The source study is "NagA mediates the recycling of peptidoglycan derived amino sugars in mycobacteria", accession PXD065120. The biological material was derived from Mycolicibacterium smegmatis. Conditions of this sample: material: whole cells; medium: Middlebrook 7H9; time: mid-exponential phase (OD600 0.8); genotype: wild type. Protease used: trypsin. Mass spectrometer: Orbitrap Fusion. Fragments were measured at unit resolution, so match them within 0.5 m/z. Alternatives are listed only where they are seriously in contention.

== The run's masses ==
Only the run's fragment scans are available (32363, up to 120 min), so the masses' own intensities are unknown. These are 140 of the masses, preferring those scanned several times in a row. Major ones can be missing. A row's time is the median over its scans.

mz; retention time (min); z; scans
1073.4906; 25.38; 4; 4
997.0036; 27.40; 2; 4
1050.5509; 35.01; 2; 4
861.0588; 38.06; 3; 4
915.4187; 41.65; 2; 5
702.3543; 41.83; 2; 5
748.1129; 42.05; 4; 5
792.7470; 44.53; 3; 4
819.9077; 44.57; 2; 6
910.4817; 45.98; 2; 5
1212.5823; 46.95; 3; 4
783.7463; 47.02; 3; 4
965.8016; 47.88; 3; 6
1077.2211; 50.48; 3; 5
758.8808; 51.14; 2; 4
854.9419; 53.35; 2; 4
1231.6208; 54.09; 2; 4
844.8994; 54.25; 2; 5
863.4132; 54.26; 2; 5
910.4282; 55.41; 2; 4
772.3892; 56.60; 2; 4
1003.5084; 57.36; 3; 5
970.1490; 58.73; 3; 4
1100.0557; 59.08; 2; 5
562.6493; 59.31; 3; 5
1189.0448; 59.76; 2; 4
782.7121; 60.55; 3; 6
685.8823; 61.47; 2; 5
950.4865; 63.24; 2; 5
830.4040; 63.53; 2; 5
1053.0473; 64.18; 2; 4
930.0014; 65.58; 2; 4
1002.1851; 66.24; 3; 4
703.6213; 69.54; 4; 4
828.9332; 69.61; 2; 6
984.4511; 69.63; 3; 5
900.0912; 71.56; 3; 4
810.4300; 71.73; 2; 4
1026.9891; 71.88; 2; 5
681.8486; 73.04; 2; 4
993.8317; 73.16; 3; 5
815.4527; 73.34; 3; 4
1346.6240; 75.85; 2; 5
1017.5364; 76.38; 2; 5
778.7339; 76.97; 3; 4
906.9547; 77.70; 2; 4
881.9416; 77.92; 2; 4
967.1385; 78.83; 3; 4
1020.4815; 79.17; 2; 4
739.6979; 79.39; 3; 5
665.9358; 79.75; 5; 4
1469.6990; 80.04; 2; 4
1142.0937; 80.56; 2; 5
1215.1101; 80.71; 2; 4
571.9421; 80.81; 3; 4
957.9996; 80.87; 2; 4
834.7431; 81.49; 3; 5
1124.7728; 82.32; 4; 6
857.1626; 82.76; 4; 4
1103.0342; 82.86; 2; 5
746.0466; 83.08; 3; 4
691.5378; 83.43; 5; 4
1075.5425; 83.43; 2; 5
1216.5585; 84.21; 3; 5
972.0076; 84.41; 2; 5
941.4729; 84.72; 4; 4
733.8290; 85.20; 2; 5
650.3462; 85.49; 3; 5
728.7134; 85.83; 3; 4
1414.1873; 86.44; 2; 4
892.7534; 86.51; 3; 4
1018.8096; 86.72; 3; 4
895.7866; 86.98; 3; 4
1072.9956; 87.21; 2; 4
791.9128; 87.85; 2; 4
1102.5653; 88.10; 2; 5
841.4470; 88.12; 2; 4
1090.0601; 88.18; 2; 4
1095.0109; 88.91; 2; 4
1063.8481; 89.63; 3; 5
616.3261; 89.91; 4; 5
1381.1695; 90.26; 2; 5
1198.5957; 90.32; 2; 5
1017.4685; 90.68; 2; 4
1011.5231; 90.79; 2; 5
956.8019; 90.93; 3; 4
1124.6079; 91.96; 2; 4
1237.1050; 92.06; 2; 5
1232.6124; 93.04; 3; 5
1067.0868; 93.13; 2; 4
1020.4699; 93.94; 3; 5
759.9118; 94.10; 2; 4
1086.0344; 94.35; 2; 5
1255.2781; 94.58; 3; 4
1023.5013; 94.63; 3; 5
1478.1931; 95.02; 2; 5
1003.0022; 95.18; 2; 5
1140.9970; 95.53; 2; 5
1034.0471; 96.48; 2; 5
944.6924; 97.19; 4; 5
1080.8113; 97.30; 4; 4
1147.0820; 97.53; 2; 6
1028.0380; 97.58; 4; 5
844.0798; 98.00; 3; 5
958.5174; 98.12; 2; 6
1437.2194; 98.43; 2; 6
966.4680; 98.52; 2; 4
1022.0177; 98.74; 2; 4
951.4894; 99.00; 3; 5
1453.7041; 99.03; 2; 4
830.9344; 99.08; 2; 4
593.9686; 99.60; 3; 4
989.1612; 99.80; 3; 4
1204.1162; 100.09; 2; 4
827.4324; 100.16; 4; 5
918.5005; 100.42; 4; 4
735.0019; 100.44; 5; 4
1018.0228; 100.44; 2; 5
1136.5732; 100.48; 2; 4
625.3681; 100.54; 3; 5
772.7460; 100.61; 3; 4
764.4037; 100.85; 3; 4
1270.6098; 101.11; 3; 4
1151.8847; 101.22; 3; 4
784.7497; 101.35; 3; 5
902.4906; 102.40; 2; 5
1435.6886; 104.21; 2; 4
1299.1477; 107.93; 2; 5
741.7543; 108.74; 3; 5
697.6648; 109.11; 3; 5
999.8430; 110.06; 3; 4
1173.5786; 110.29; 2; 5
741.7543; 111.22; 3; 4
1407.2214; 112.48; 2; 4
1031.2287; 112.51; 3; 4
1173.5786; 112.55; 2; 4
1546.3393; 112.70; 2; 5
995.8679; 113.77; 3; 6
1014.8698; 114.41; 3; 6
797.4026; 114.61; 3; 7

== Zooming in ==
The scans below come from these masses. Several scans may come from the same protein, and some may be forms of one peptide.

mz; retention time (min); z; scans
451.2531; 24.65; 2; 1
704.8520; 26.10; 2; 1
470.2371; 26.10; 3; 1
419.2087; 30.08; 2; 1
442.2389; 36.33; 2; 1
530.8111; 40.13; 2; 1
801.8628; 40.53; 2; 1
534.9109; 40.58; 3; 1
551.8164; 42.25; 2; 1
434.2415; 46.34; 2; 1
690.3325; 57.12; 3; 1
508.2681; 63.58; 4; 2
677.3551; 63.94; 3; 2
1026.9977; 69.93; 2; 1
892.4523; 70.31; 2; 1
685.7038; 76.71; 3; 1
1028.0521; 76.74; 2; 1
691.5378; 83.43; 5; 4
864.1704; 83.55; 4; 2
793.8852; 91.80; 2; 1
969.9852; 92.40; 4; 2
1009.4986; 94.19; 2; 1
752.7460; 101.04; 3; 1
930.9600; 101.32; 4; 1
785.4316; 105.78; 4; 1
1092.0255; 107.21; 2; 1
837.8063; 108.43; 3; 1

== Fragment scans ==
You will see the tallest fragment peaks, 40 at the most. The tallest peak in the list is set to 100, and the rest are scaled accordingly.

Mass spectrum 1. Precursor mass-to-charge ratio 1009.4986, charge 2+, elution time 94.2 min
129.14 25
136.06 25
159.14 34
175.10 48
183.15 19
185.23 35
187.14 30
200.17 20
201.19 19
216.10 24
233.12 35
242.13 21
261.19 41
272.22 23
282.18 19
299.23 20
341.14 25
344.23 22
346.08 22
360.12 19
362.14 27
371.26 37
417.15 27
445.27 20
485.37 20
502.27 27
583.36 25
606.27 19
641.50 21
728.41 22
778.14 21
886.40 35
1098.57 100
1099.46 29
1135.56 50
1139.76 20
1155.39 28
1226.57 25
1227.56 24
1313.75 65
Peptide candidates:
#1 LFVDMVSGAPDSAPVDELR (prob. 99%)
Labelled peaks: y1 (175.10), y3 (417.15), y6 (728.41), y8 (886.40), y10 (1098.57), y12 (1226.57), y13 (1313.75), b2 (261.19), b3 (360.12), b5 (606.27), a2 (233.12), y10 M+1 (1099.46), y12 M+1 (1227.56)

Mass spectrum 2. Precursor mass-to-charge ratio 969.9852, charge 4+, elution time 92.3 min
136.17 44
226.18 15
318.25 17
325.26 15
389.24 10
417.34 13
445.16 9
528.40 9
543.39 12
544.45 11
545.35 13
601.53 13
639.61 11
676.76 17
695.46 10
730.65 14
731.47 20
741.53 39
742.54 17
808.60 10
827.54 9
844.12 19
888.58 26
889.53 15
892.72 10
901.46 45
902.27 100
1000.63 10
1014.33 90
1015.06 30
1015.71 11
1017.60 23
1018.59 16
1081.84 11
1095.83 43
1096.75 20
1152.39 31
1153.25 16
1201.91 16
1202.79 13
Peptide candidates:
#1 RLGHDTSLAHGPFPEADPQYLVEDTIEFPVQVNGK (prob. 90%)
Labelled peaks: y3 (318.25), y4 (417.34), y5 (545.35), y7 (741.53), y8 (888.58), y9 (1017.60), b13(2+) (695.46), b15(2+) (808.60), b16(2+) (844.12), b17(2+) (901.46), b17(3+) (601.53), b19(2+) (1014.33), b19(3+) (676.76), b20(2+) (1095.83), b21(2+) (1152.39), b22(2+) (1201.91), y5-NH3 (528.40), y9-NH3 (1000.63), b17-H2O(2+) (892.72), immonium Y (136.17), y7 M+1 (742.54), y8 M+1 (889.53), y9 M+1 (1018.59)

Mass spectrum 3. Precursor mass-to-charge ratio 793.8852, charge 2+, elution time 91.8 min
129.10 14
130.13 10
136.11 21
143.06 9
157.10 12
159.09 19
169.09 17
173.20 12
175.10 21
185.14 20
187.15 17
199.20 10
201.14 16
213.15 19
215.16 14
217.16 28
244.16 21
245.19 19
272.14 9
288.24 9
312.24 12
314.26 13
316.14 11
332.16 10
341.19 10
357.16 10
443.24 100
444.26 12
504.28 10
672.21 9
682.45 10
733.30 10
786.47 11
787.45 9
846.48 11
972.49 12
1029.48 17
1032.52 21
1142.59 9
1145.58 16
Peptide candidates:
#1 LMAELGWLDDPGNR (prob. 99%)
Labelled peaks: y1 (175.10), y4 (443.24), y7 (786.47), y8 (972.49), y10 (1142.59), b3 (316.14), y1-H2O (157.10), y2-NH3 (272.14), a2 (217.16), a3 (288.24), y9 or b9 (1029.48), immonium W (159.09), y4 M+1 (444.26)

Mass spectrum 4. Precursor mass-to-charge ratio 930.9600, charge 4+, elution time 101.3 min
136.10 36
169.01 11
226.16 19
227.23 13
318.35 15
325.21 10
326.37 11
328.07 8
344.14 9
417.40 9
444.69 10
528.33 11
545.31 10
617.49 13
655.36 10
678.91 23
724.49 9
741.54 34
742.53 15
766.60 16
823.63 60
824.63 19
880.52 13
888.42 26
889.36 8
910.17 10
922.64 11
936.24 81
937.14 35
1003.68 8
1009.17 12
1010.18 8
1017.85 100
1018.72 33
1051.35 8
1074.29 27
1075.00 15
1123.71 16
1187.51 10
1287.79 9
Against scan 2, the neutral mass is about 156.10 Da lighter. Shared peaks include scan 2's y3, y4, y5, y7 and y8. Shifted by that mass, divided by the ion's charge: that scan's b13(2+) to 617.49 (b12(2+) here), b17(2+) to 823.63 (b16(2+) here), b19(2+) to 936.24 (b18(2+) here), b21(2+) to 1074.29 (b20(2+) here), b22(2+) to 1123.71 (b21(2+) here).
Peptide candidates:
#1 LGHDTSLAHGPFPEADPQYLVEDTIEFPVQVNGK (prob. 90%)
Labelled peaks: y3 (318.35), y4 (417.40), y5 (545.31), y7 (741.54), y8 (888.42), b7 (724.49), b12(2+) (617.49), b16(2+) (823.63), b18(2+) (936.24), b19(3+) (678.91), b20(2+) (1074.29), b21(2+) (1123.71), y5-NH3 (528.33), b19(2+) or y9 (1017.85), immonium Y (136.10), y7 M+1 (742.53), y8 M+1 (889.36)

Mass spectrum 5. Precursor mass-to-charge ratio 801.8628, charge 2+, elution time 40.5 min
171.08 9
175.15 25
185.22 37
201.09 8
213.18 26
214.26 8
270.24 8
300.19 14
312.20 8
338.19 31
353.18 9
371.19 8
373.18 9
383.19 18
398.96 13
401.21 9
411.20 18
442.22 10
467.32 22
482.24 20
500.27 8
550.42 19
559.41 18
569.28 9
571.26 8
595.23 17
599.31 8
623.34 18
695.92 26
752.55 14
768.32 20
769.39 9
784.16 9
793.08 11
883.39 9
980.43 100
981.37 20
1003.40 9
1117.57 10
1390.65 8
Peptide candidates:
#1 VISGEHPDWDEYR (prob. 99%)
Labelled peaks: y1 (175.15), y2 (338.19), y3 (467.32), y5 (768.32), y6 (883.39), y6(2+) (442.22), y7 (980.43), y8 (1117.57), y8(2+) (559.41), y11 (1390.65), y11(2+) (695.92), y12(2+) (752.55), b2 (213.18), b3 (300.19), b6 (623.34), b6(2+) (312.20), y8-H2O(2+) (550.42), b9-H2O (1003.40), a2 (185.22), precursor-H2O(2+) (793.08), y5 M+1 (769.39), y7 M+1 (981.37)

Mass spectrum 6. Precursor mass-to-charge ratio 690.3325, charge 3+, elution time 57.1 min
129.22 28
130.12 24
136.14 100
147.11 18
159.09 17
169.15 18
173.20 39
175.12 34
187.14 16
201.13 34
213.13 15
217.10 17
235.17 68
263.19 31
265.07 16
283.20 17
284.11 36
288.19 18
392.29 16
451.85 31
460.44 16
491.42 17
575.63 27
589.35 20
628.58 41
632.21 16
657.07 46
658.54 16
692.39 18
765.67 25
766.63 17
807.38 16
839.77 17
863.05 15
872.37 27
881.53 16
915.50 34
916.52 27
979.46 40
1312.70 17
Peptide candidates:
#1 VYEM[Oxidation]SMGPLEASRPWATK (prob. 75%)
#2 VYEMSM[Oxidation]GPLEASRPWATK (prob. 15%)
Labelled peaks for the leading candidate: y1 (147.11), y11(2+) (628.58), y12 (1312.70), y12(2+) (657.07), y14(2+) (765.67), y15(2+) (839.77), b2 (263.19), b3 (392.29), y1-H2O (129.22), a2 (235.17), immonium Y (136.14), immonium W (159.09)

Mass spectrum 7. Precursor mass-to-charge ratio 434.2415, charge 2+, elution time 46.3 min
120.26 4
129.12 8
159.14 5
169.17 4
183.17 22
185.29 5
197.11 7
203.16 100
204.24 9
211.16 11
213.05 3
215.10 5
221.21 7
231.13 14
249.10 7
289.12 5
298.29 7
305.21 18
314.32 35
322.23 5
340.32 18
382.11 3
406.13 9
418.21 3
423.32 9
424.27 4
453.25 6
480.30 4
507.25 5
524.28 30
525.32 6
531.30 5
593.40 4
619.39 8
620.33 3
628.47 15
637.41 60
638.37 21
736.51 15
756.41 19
Peptide candidates:
#1 MVLTTFR (prob. 99%)
Labelled peaks: y2 (322.23), y3 (423.32), y4 (524.28), y5 (637.41), y6 (736.51), b2 (231.13), y2-NH3 (305.21), y4-NH3 (507.25), y5-H2O (619.39), b2-H2O (213.05), a2 (203.16), immonium F (120.26), y4 M+1 (525.32), y5 M+1 (638.37)

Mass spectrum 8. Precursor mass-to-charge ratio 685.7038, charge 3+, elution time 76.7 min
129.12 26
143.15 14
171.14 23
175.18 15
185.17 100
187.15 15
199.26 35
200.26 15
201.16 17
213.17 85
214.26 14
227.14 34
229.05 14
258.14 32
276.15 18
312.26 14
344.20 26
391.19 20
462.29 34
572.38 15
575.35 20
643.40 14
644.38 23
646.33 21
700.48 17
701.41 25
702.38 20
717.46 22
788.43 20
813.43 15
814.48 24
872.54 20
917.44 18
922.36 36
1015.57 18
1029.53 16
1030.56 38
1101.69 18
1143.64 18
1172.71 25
Peptide candidates:
#1 IVVAADADKAALEAAALADEK (prob. 99%)
Labelled peaks: y2 (276.15), y3 (391.19), y4 (462.29), y5 (575.35), y6 (646.33), y7 (717.46), y8 (788.43), y9 (917.44), y10 (1030.56), y11 (1101.69), y12 (1172.71), y18(2+) (872.54), y19(2+) (922.36), b2 (213.17), b3 (312.26), y1-H2O (129.12), y2-H2O (258.14), a2 (185.17)

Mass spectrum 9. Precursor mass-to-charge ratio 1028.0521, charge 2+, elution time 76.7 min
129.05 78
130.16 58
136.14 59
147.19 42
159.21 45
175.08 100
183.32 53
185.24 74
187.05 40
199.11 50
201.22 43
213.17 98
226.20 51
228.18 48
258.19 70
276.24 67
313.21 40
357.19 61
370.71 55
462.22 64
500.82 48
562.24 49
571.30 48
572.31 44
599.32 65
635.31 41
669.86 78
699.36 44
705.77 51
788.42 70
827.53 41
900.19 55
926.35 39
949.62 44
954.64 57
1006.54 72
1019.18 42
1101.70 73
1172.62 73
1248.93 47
Same neutral mass as scan 8, at another charge and at about the same time. Recurring here: that scan's b2, y2, y4, y8, y11 and y12.
Peptide candidates:
#1 IVVAADADKAALEAAALADEK (prob. 90%)
Labelled peaks: y1 (147.19), y2 (276.24), y4 (462.22), y8 (788.42), y11 (1101.70), y12 (1172.62), b2 (213.17), b10 (954.64), y1-H2O (129.05), a2 (185.24), precursor-H2O(2+) (1019.18)

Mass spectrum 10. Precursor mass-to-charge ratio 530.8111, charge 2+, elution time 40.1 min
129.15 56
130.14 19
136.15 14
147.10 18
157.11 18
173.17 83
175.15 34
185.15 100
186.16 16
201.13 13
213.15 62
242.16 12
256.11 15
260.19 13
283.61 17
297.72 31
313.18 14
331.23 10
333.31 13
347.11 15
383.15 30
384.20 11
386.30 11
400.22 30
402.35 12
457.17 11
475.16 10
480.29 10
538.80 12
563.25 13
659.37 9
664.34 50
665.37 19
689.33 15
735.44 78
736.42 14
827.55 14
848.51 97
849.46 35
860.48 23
Peptide candidates:
#1 IVIATYPQR (prob. 99%)
Labelled peaks: y1 (175.15), y3 (400.22), y4 (563.25), y5 (664.34), y6 (735.44), y7 (848.51), b2 (213.15), y1-H2O (157.11), b5-H2O (480.29), a2 (185.15), immonium Y (136.15), y5 M+1 (665.37), y6 M+1 (736.42), y7 M+1 (849.46)

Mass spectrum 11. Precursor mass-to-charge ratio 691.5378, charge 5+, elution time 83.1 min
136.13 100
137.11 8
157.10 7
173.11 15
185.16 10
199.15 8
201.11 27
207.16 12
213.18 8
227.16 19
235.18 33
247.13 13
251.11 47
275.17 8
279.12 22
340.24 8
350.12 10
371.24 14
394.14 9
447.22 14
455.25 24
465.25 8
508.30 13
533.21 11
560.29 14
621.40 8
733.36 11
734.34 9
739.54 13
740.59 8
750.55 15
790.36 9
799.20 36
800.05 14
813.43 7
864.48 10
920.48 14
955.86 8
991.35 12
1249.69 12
Peptide candidates:
#1 AEYTLPELDYDYAALEPHISGQINEIHHSK (prob. 90%)
Labelled peaks: y3 (371.24), y4 (508.30), y5 (621.40), y7 (864.48), y11 (1249.69), y14(2+) (799.20), y17(2+) (955.86), y18(2+) (991.35), b2 (201.11), b4 (465.25), y6-NH3 (733.36), b4-H2O (447.22), b5-H2O (560.29), a2 (173.11), y6 or y13(2+) (750.55), y16(2+) or b16-H2O(2+) (920.48), immonium Y (136.13)

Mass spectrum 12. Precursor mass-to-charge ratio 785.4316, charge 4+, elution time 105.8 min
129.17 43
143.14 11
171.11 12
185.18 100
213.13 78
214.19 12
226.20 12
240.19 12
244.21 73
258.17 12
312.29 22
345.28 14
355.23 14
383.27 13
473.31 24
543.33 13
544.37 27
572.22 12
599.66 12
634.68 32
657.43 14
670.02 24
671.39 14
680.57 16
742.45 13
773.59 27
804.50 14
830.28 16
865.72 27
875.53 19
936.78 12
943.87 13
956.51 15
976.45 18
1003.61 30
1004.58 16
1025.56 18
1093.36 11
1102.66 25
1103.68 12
Peptide candidates:
#1 IVVAADADKAALEAAALADEKVQAFLAGATPK (prob. 99%)
Labelled peaks: y2 (244.21), y3 (345.28), y5 (473.31), y6 (544.37), y7 (657.43), y8 (804.50), y9 (875.53), y10 (1003.61), y11 (1102.66), y13(2+) (680.57), y15(2+) (773.59), y16(2+) (830.28), y17(2+) (865.72), y19(2+) (936.78), y22(2+) (1093.36), y30(3+) (976.45), b2 (213.13), b3 (312.29), b4 (383.27), b11 (1025.56), b13(2+) (634.68), b14(2+) (670.02), y1-H2O (129.17), y2-H2O (226.20), a2 (185.18), y10 M+1 (1004.58), y11 M+1 (1103.68)

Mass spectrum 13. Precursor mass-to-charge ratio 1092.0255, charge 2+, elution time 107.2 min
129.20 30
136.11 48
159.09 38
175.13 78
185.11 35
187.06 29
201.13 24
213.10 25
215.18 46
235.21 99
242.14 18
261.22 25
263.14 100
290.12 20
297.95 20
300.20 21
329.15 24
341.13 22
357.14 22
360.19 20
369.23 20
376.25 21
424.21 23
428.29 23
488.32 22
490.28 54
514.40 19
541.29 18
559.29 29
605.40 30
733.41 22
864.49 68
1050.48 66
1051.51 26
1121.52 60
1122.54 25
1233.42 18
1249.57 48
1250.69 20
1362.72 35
Peptide candidates:
#1 YVITGTDALQAWMQDLSDR (prob. 99%)
Labelled peaks: y1 (175.13), y2 (290.12), y4 (490.28), y5 (605.40), y6 (733.41), y7 (864.49), y8 (1050.48), y9 (1121.52), y10 (1249.57), y11 (1362.72), b2 (263.14), b3 (376.25), y3-NH3 (360.19), a2 (235.21), immonium W (159.09), y8 M+1 (1051.51), y9 M+1 (1122.54), y10 M+1 (1250.69)

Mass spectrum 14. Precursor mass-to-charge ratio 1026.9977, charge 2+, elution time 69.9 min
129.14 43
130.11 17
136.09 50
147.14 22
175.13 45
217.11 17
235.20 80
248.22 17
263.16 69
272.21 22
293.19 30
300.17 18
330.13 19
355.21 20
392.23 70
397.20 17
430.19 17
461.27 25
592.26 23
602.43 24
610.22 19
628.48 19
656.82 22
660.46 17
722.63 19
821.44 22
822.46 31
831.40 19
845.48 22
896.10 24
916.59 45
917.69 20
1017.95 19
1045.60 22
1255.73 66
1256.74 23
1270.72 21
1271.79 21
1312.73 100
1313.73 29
Peptide candidates:
#1 VYEMSMGPLEASRPWATK (prob. 99%)
Labelled peaks: y1 (147.14), y2 (248.22), y5 (602.43), y7 (845.48), y8 (916.59), y9 (1045.60), y11 (1255.73), y11(2+) (628.48), y12 (1312.73), y12(2+) (656.82), y13(2+) (722.63), y15(2+) (831.40), y16(2+) (896.10), b2 (263.16), b3 (392.23), b5 (610.22), y1-H2O (129.14), y15-H2O(2+) (822.46), b5-H2O (592.26), a2 (235.20), precursor-H2O(2+) (1017.95), immonium Y (136.09), y8 M+1 (917.69), y11 M+1 (1256.74), y12 M+1 (1313.73)

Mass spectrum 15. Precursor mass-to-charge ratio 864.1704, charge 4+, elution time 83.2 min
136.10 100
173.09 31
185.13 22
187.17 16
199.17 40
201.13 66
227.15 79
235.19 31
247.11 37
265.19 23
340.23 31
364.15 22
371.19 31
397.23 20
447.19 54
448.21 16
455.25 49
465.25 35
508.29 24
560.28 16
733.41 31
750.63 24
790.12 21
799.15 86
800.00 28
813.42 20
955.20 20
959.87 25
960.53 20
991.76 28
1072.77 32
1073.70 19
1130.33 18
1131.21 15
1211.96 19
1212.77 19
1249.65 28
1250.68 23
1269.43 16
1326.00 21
The same neutral mass as scan 11, in a different charge state and at about the same time. Shared peaks include scan 11's b2, b4, y3, y4, y11 and y14(2+).
Peptide candidates:
#1 AEYTLPELDYDYAALEPHISGQINEIHHSK (prob. 99%)
Labelled peaks: y3 (371.19), y4 (508.29), y11 (1249.65), y13(2+) (750.63), y14(2+) (799.15), y19(2+) (1072.77), y20(2+) (1130.33), y21(2+) (1211.96), y22(2+) (1269.43), y23(2+) (1326.00), y25(3+) (959.87), b2 (201.13), b3 (364.15), b4 (465.25), y6-NH3 (733.41), y8-NH3 (960.53), b4-H2O (447.19), b5-H2O (560.28), a2 (173.09), immonium Y (136.10), b4-H2O M+1 (448.21), y11 M+1 (1250.68)

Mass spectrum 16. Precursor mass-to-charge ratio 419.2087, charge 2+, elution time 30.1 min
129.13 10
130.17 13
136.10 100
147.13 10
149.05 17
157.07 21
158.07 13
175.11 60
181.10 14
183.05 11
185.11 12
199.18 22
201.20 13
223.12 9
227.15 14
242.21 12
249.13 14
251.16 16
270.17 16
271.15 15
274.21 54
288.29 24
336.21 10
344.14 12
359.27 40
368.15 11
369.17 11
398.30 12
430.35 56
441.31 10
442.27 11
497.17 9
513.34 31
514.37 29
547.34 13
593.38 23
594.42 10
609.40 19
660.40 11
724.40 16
Peptide candidates:
#1 EDYAALR (prob. 99%)
Labelled peaks: y1 (175.11), y2 (288.29), y3 (359.27), y4 (430.35), y5 (593.38), y1-H2O (157.07), y2-H2O (270.17), b2-H2O (227.15), immonium Y (136.10), y5 M+1 (594.42)

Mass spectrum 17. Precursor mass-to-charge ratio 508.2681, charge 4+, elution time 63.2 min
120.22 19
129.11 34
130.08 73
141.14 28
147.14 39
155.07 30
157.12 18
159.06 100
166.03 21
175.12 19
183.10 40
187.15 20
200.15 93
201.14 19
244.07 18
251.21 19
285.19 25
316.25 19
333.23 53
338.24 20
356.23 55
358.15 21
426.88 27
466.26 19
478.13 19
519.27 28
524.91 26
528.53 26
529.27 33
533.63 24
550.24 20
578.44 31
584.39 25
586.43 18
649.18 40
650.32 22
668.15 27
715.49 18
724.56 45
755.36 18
Peptide candidates:
#1 NLAFHLGGHVNHTIWWK (prob. 70%)
#2 NLAFHLGGHINHSIWWK (prob. 25%)
Labelled peaks for the leading candidate: y1 (147.14), y2 (333.23), y3 (519.27), y11(2+) (668.15), y12(2+) (724.56), y13(3+) (529.27), b12(2+) (649.18), y1-H2O (129.11), y2-NH3 (316.25), a2 (200.15), y5-H2O or y12-H2O(2+) (715.49), immonium F (120.22), immonium W (159.06)

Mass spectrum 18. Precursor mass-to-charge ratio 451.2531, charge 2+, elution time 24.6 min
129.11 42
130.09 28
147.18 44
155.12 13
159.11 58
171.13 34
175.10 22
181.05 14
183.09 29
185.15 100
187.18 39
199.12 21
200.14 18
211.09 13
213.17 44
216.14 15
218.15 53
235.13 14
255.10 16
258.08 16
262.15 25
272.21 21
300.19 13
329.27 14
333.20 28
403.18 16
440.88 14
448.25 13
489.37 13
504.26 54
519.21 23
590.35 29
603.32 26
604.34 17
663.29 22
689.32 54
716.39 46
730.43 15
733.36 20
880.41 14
Peptide candidates:
#1 IVVAADADK (prob. 99%)
Labelled peaks: y1 (147.18), y2 (262.15), y3 (333.20), y4 (448.25), y5 (519.21), y6 (590.35), y7 (689.32), b2 (213.17), y1-H2O (129.11), a2 (185.15)

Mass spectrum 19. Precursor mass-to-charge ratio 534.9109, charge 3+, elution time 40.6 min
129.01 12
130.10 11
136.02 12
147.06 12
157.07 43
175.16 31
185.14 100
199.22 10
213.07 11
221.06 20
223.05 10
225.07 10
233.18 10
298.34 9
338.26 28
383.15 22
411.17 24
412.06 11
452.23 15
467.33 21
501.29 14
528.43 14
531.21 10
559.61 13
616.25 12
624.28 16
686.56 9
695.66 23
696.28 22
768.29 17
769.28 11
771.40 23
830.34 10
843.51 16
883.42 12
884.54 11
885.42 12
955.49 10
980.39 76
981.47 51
The same neutral mass as scan 5, at another charge and at about the same time. Shared peaks include that scan's b2, y1, y2, y3, y5, y6, y7 and y11(2+).
Peptide candidates:
#1 VISGEHPDWDEYR (prob. 99%)
Labelled peaks: y1 (175.16), y2 (338.26), y3 (467.33), y5 (768.29), y6 (883.42), y7 (980.39), y11(2+) (696.28), b2 (213.07), y1-H2O (157.07), a2 (185.14), immonium Y (136.02), y5 M+1 (769.28), y7 M+1 (981.47)

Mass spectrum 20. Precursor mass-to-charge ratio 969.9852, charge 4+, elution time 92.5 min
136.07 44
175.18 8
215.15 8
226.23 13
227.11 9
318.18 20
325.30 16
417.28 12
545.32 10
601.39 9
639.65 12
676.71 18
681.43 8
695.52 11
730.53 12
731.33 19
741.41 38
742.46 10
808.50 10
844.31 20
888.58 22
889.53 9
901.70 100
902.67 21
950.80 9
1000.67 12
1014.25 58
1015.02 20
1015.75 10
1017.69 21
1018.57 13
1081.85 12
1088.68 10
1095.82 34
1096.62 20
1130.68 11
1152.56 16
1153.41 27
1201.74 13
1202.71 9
The same precursor as scan 2 and at about the same time. Recurring here: that scan's b21(2+), b22(2+), y3, y4, y5, y7, y8 and y9.
Peptide candidates:
#1 RLGHDTSLAHGPFPEADPQYLVEDTIEFPVQVNGK (prob. 99%)
Labelled peaks: y3 (318.18), y4 (417.28), y5 (545.32), y7 (741.41), y8 (888.58), y9 (1017.69), y10 (1130.68), b10 (1088.68), b13(2+) (695.52), b15(2+) (808.50), b17(2+) (901.70), b17(3+) (601.39), b19(2+) (1014.25), b19(3+) (676.71), b20(2+) (1095.82), b21(2+) (1152.56), b22(2+) (1201.74), immonium Y (136.07), y7 M+1 (742.46), y8 M+1 (889.53), y9 M+1 (1018.57)

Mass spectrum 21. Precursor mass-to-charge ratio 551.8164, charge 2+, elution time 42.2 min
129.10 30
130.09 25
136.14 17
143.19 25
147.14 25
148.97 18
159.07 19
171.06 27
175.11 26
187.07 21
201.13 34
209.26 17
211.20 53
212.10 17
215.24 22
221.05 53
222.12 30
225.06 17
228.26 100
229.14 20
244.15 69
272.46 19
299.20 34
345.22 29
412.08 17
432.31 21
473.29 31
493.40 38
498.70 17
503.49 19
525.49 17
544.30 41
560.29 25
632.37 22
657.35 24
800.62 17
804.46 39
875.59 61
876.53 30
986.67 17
Relative to scan 12, the neutral mass is about 2036.08 Da lighter. The peaks in common include that scan's y2, y3, y5, y6, y7, y8 and y9.
Peptide candidates:
#1 VQAFLAGATPK (prob. 99%)
Labelled peaks: y1 (147.14), y2 (244.15), y3 (345.22), y5 (473.29), y6 (544.30), y7 (657.35), y8 (804.46), y9 (875.59), b2 (228.26), b3 (299.20), y1-H2O (129.10), b2-NH3 (211.20), y9 M+1 (876.53)

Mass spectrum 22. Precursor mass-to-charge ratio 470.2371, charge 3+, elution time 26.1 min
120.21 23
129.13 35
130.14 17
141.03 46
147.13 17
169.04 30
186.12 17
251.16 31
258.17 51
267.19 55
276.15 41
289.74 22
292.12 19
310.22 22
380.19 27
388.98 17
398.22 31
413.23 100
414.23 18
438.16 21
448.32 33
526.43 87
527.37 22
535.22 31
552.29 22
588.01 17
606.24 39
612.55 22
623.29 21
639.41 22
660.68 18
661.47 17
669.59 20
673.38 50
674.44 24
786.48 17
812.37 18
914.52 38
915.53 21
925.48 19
Peptide candidates:
#1 ANGDHGAIFLHEK (prob. 99%)
Labelled peaks: y1 (147.13), y2 (276.15), y3 (413.23), y5 (673.38), y6 (786.48), y8 (914.52), y11(2+) (612.55), y12(2+) (669.59), b2 (186.12), b6 (552.29), b7 (623.29), y1-H2O (129.13), y2-H2O (258.17), b2-NH3 (169.04), y9(2+) or y4 (526.43), immonium F (120.21), y3 M+1 (414.23), y5 M+1 (674.44), y8 M+1 (915.53)

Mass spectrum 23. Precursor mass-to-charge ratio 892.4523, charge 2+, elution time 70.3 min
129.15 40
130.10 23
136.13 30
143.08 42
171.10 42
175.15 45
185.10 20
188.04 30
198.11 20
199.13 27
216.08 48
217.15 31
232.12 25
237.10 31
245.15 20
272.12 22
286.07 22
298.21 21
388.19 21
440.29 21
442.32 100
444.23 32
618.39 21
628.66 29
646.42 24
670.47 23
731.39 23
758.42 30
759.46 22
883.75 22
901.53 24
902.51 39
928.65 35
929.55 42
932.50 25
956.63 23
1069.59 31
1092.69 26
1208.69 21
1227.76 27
Peptide candidates:
#1 AVDSLAGTHFDIDGPLR (prob. 99%)
Labelled peaks: y1 (175.15), y4 (442.32), y6 (670.47), y8 (932.50), y9 (1069.59), b2 (171.10), b3 (286.07), a2 (143.08), y11 or b12 (1227.76), precursor-H2O(2+) (883.75)

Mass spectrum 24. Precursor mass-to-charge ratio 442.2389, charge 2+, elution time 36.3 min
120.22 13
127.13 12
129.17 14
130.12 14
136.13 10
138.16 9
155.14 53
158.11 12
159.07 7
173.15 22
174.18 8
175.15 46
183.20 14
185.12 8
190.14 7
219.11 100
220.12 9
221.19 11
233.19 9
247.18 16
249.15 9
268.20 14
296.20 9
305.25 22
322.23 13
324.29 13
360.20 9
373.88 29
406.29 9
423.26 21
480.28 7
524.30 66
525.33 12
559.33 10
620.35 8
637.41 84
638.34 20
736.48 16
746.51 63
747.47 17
Against scan 7, the neutral mass is about 15.99 Da heavier. Recurring here: scan 7's y2, y3, y4, y5 and y6. Moved by the same mass: scan 7's b2 to 247.18.
Peptide candidates:
#1 M[Oxidation]VLTTFR (prob. 99%)
Labelled peaks: y1 (175.15), y2 (322.23), y3 (423.26), y4 (524.30), y5 (637.41), y6 (736.48), b2 (247.18), b3 (360.20), y1-NH3 (158.11), y2-NH3 (305.25), y3-NH3 (406.29), y5-NH3 (620.35), a2 (219.11), y4 M+1 (525.33), y5 M+1 (638.34)

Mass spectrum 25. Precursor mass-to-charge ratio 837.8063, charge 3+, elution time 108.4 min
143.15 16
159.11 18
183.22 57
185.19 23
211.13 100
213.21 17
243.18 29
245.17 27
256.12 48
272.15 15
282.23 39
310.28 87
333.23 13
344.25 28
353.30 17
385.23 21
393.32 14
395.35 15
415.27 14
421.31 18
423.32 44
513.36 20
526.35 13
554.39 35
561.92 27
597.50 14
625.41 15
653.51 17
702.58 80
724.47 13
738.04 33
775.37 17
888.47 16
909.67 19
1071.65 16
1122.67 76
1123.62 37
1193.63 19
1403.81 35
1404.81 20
Peptide candidates:
#1 AAIEPLVLMVAPLAPHLAEELWK (prob. 99%)
Labelled peaks: y2 (333.23), y6 (775.37), y7 (888.47), y8(2+) (513.36), y9 (1122.67), y9(2+) (561.92), y10 (1193.63), y10(2+) (597.50), y12 (1403.81), y12(2+) (702.58), y13(2+) (738.04), y16(2+) (909.67), b2 (143.15), b3 (256.12), b4 (385.23), immonium W (159.11), y9 M+1 (1123.62), y12 M+1 (1404.81)

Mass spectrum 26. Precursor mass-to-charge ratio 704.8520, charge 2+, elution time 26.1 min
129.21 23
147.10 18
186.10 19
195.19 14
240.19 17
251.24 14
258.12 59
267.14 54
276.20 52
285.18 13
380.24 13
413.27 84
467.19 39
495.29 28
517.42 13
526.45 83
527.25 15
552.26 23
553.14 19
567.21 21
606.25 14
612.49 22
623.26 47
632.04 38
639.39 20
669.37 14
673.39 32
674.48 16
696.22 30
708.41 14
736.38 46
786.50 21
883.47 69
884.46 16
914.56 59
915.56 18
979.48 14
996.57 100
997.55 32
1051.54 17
The same neutral mass as scan 22, at another charge and at about the same time. Shared peaks include scan 22's y1, y2, y3, y5, y6, y8, y11(2+) and y12(2+).
Peptide candidates:
#1 ANGDHGAIFLHEK (prob. 99%)
Labelled peaks: y1 (147.10), y2 (276.20), y3 (413.27), y5 (673.39), y6 (786.50), y8 (914.56), y9 (1051.54), y11(2+) (612.49), y12(2+) (669.37), b2 (186.10), b5 (495.29), b6 (552.26), b7 (623.26), b8 (736.38), b9 (883.47), b10 (996.57), b12(2+) (632.04), y1-H2O (129.21), y9-H2O(2+) (517.42), b7-NH3 (606.25), b10-NH3 (979.48), a8 (708.41), y4 or y9(2+) (526.45), precursor-H2O(2+) (696.22), y5 M+1 (674.48), b9 M+1 (884.46), y8 M+1 (915.56), b10 M+1 (997.55)

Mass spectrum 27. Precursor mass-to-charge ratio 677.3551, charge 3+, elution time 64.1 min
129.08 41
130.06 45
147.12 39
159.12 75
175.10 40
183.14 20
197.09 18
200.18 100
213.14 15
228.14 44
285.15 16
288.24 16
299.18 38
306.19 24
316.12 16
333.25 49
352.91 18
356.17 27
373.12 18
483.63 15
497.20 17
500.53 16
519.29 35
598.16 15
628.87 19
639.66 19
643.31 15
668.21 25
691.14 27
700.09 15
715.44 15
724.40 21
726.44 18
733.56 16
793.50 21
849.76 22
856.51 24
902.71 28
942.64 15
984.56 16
Peptide candidates:
#1 NLAFHLGGHVNHTIWWK (prob. 95%)
#2 NLAFHLGGHINHSIWWK (prob. 5%)
Labelled peaks for the leading candidate: y1 (147.12), y2 (333.25), y3 (519.29), y7 (984.56), y11(2+) (668.21), y12(2+) (724.40), b2 (228.14), b3 (299.18), b13(2+) (700.09), b15(2+) (849.76), b16(2+) (942.64), b16(3+) (628.87), y1-H2O (129.08), y1-NH3 (130.06), a2 (200.18), y10(2+) or y16(3+) (639.66), y5-H2O or y12-H2O(2+) (715.44), immonium W (159.12)

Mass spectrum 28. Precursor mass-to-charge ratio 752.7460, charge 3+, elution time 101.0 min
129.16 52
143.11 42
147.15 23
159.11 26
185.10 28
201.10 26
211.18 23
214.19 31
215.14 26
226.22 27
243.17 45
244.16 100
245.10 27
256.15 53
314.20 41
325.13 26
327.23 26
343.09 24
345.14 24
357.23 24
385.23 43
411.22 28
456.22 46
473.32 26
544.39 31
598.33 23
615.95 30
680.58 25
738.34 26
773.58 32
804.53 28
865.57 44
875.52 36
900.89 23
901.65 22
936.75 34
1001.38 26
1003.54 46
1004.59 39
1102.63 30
Compared with scan 12, this peptide measures about 882.48 Da lighter. The peaks in common include scan 12's y8, y9, y10, y11, y13(2+), y15(2+), y17(2+) and y19(2+). Shifted by that mass: that scan's b11 to 143.11 (b2 here).
Peptide candidates:
#1 AALEAAALADEKVQAFLAGATPK (prob. 99%)
Labelled peaks: y1 (147.15), y2 (244.16), y3 (345.14), y5 (473.32), y6 (544.39), y8 (804.53), y9 (875.52), y10 (1003.54), y11 (1102.63), y12(2+) (615.95), y12(3+) (411.22), y13(2+) (680.58), y14(2+) (738.34), y15(2+) (773.58), y17(2+) (865.57), y18(2+) (900.89), y19(2+) (936.75), y20(2+) (1001.38), b2 (143.11), b3 (256.15), b4 (385.23), b5 (456.22), b7 (598.33), y1-H2O (129.16), y2-H2O (226.22), y3-H2O (327.23), a4 (357.23)

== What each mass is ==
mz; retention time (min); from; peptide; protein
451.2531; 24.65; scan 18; IVVAADADK; leuS
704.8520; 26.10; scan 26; ANGDHGAIFLHEK; Superoxide dismutase (A0R6Q7)
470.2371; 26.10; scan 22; ANGDHGAIFLHEK; Superoxide dismutase (A0R6Q7)
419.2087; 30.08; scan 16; EDYAALR; leuS
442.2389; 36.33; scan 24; M[Oxidation]VLTTFR; Pyridoxamine 5'-phosphate oxidase-related FMN-binding protein (I7GGH2)
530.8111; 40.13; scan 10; IVIATYPQR; Pyridoxamine 5'-phosphate oxidase-related FMN-binding protein (I7GGH2)
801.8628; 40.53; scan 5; VISGEHPDWDEYR; Pyridoxamine 5'-phosphate oxidase-related FMN-binding protein (I7GGH2)
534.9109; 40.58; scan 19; VISGEHPDWDEYR; Pyridoxamine 5'-phosphate oxidase-related FMN-binding protein (I7GGH2)
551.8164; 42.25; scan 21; VQAFLAGATPK; leuS
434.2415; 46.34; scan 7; MVLTTFR; Pyridoxamine 5'-phosphate oxidase-related FMN-binding protein (I7GGH2)
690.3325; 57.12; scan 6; VYEM[Oxidation]SMGPLEASRPWATK (site uncertain); leuS
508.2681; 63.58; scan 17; NLAFHLGGHVNHTIWWK (uncertain); Superoxide dismutase (A0R6Q7), if the peptide is right
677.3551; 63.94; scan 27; NLAFHLGGHVNHTIWWK; Superoxide dismutase (A0R6Q7)
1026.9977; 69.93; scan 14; VYEMSMGPLEASRPWATK; leuS
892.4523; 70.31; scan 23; AVDSLAGTHFDIDGPLR; DUF885 domain-containing protein (I7FKZ5)
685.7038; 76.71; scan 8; IVVAADADKAALEAAALADEK; leuS
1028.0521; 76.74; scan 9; IVVAADADKAALEAAALADEK; leuS
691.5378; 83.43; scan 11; AEYTLPELDYDYAALEPHISGQINEIHHSK; Superoxide dismutase (A0R6Q7)
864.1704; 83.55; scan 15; AEYTLPELDYDYAALEPHISGQINEIHHSK; Superoxide dismutase (A0R6Q7)
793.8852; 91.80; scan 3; LMAELGWLDDPGNR; DUF885 domain-containing protein (I7FKZ5)
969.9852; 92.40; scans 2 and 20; RLGHDTSLAHGPFPEADPQYLVEDTIEFPVQVNGK; leuS
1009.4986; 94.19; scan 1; LFVDMVSGAPDSAPVDELR; DUF885 domain-containing protein (I7FKZ5)
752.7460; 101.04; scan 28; AALEAAALADEKVQAFLAGATPK; leuS
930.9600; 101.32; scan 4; LGHDTSLAHGPFPEADPQYLVEDTIEFPVQVNGK; leuS
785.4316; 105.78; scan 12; IVVAADADKAALEAAALADEKVQAFLAGATPK; leuS
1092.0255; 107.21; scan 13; YVITGTDALQAWMQDLSDR; DUF885 domain-containing protein (I7FKZ5)
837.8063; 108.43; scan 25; AAIEPLVLMVAPLAPHLAEELWK; leuS

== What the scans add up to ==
- Scans 1, 3, 13 and 23: 4 peptides of DUF885 domain-containing protein (MSMEI_2924, I7FKZ5). These scans cover residues 185-203, 297-332 and 427-440 of its 554 residues.
- Scans 2, 4, 6, 8, 9, 12, 14, 16, 18, 20, 21, 25 and 28: 10 peptides of Leucine--tRNA ligase (leuS, A0R7H5). These scans cover residues 750-767, 816-822, 846-903 and 908-939 of its 953 residues.
- Scans 5, 7, 10, 19 and 24: 3 peptides of Pyridoxamine 5'-phosphate oxidase-related FMN-binding protein (MSMEI_6313, I7GGH2). These scans cover residues 26-32, 52-60 and 110-122 of its 151 residues.
- Scans 11, 15, 22, 26 and 27: 3 peptides of Superoxide dismutase (MSMEG_6636, A0R6Q7). These scans cover residues 2-31 and 52-81 of its 206 residues. Scan 17 may belong here too.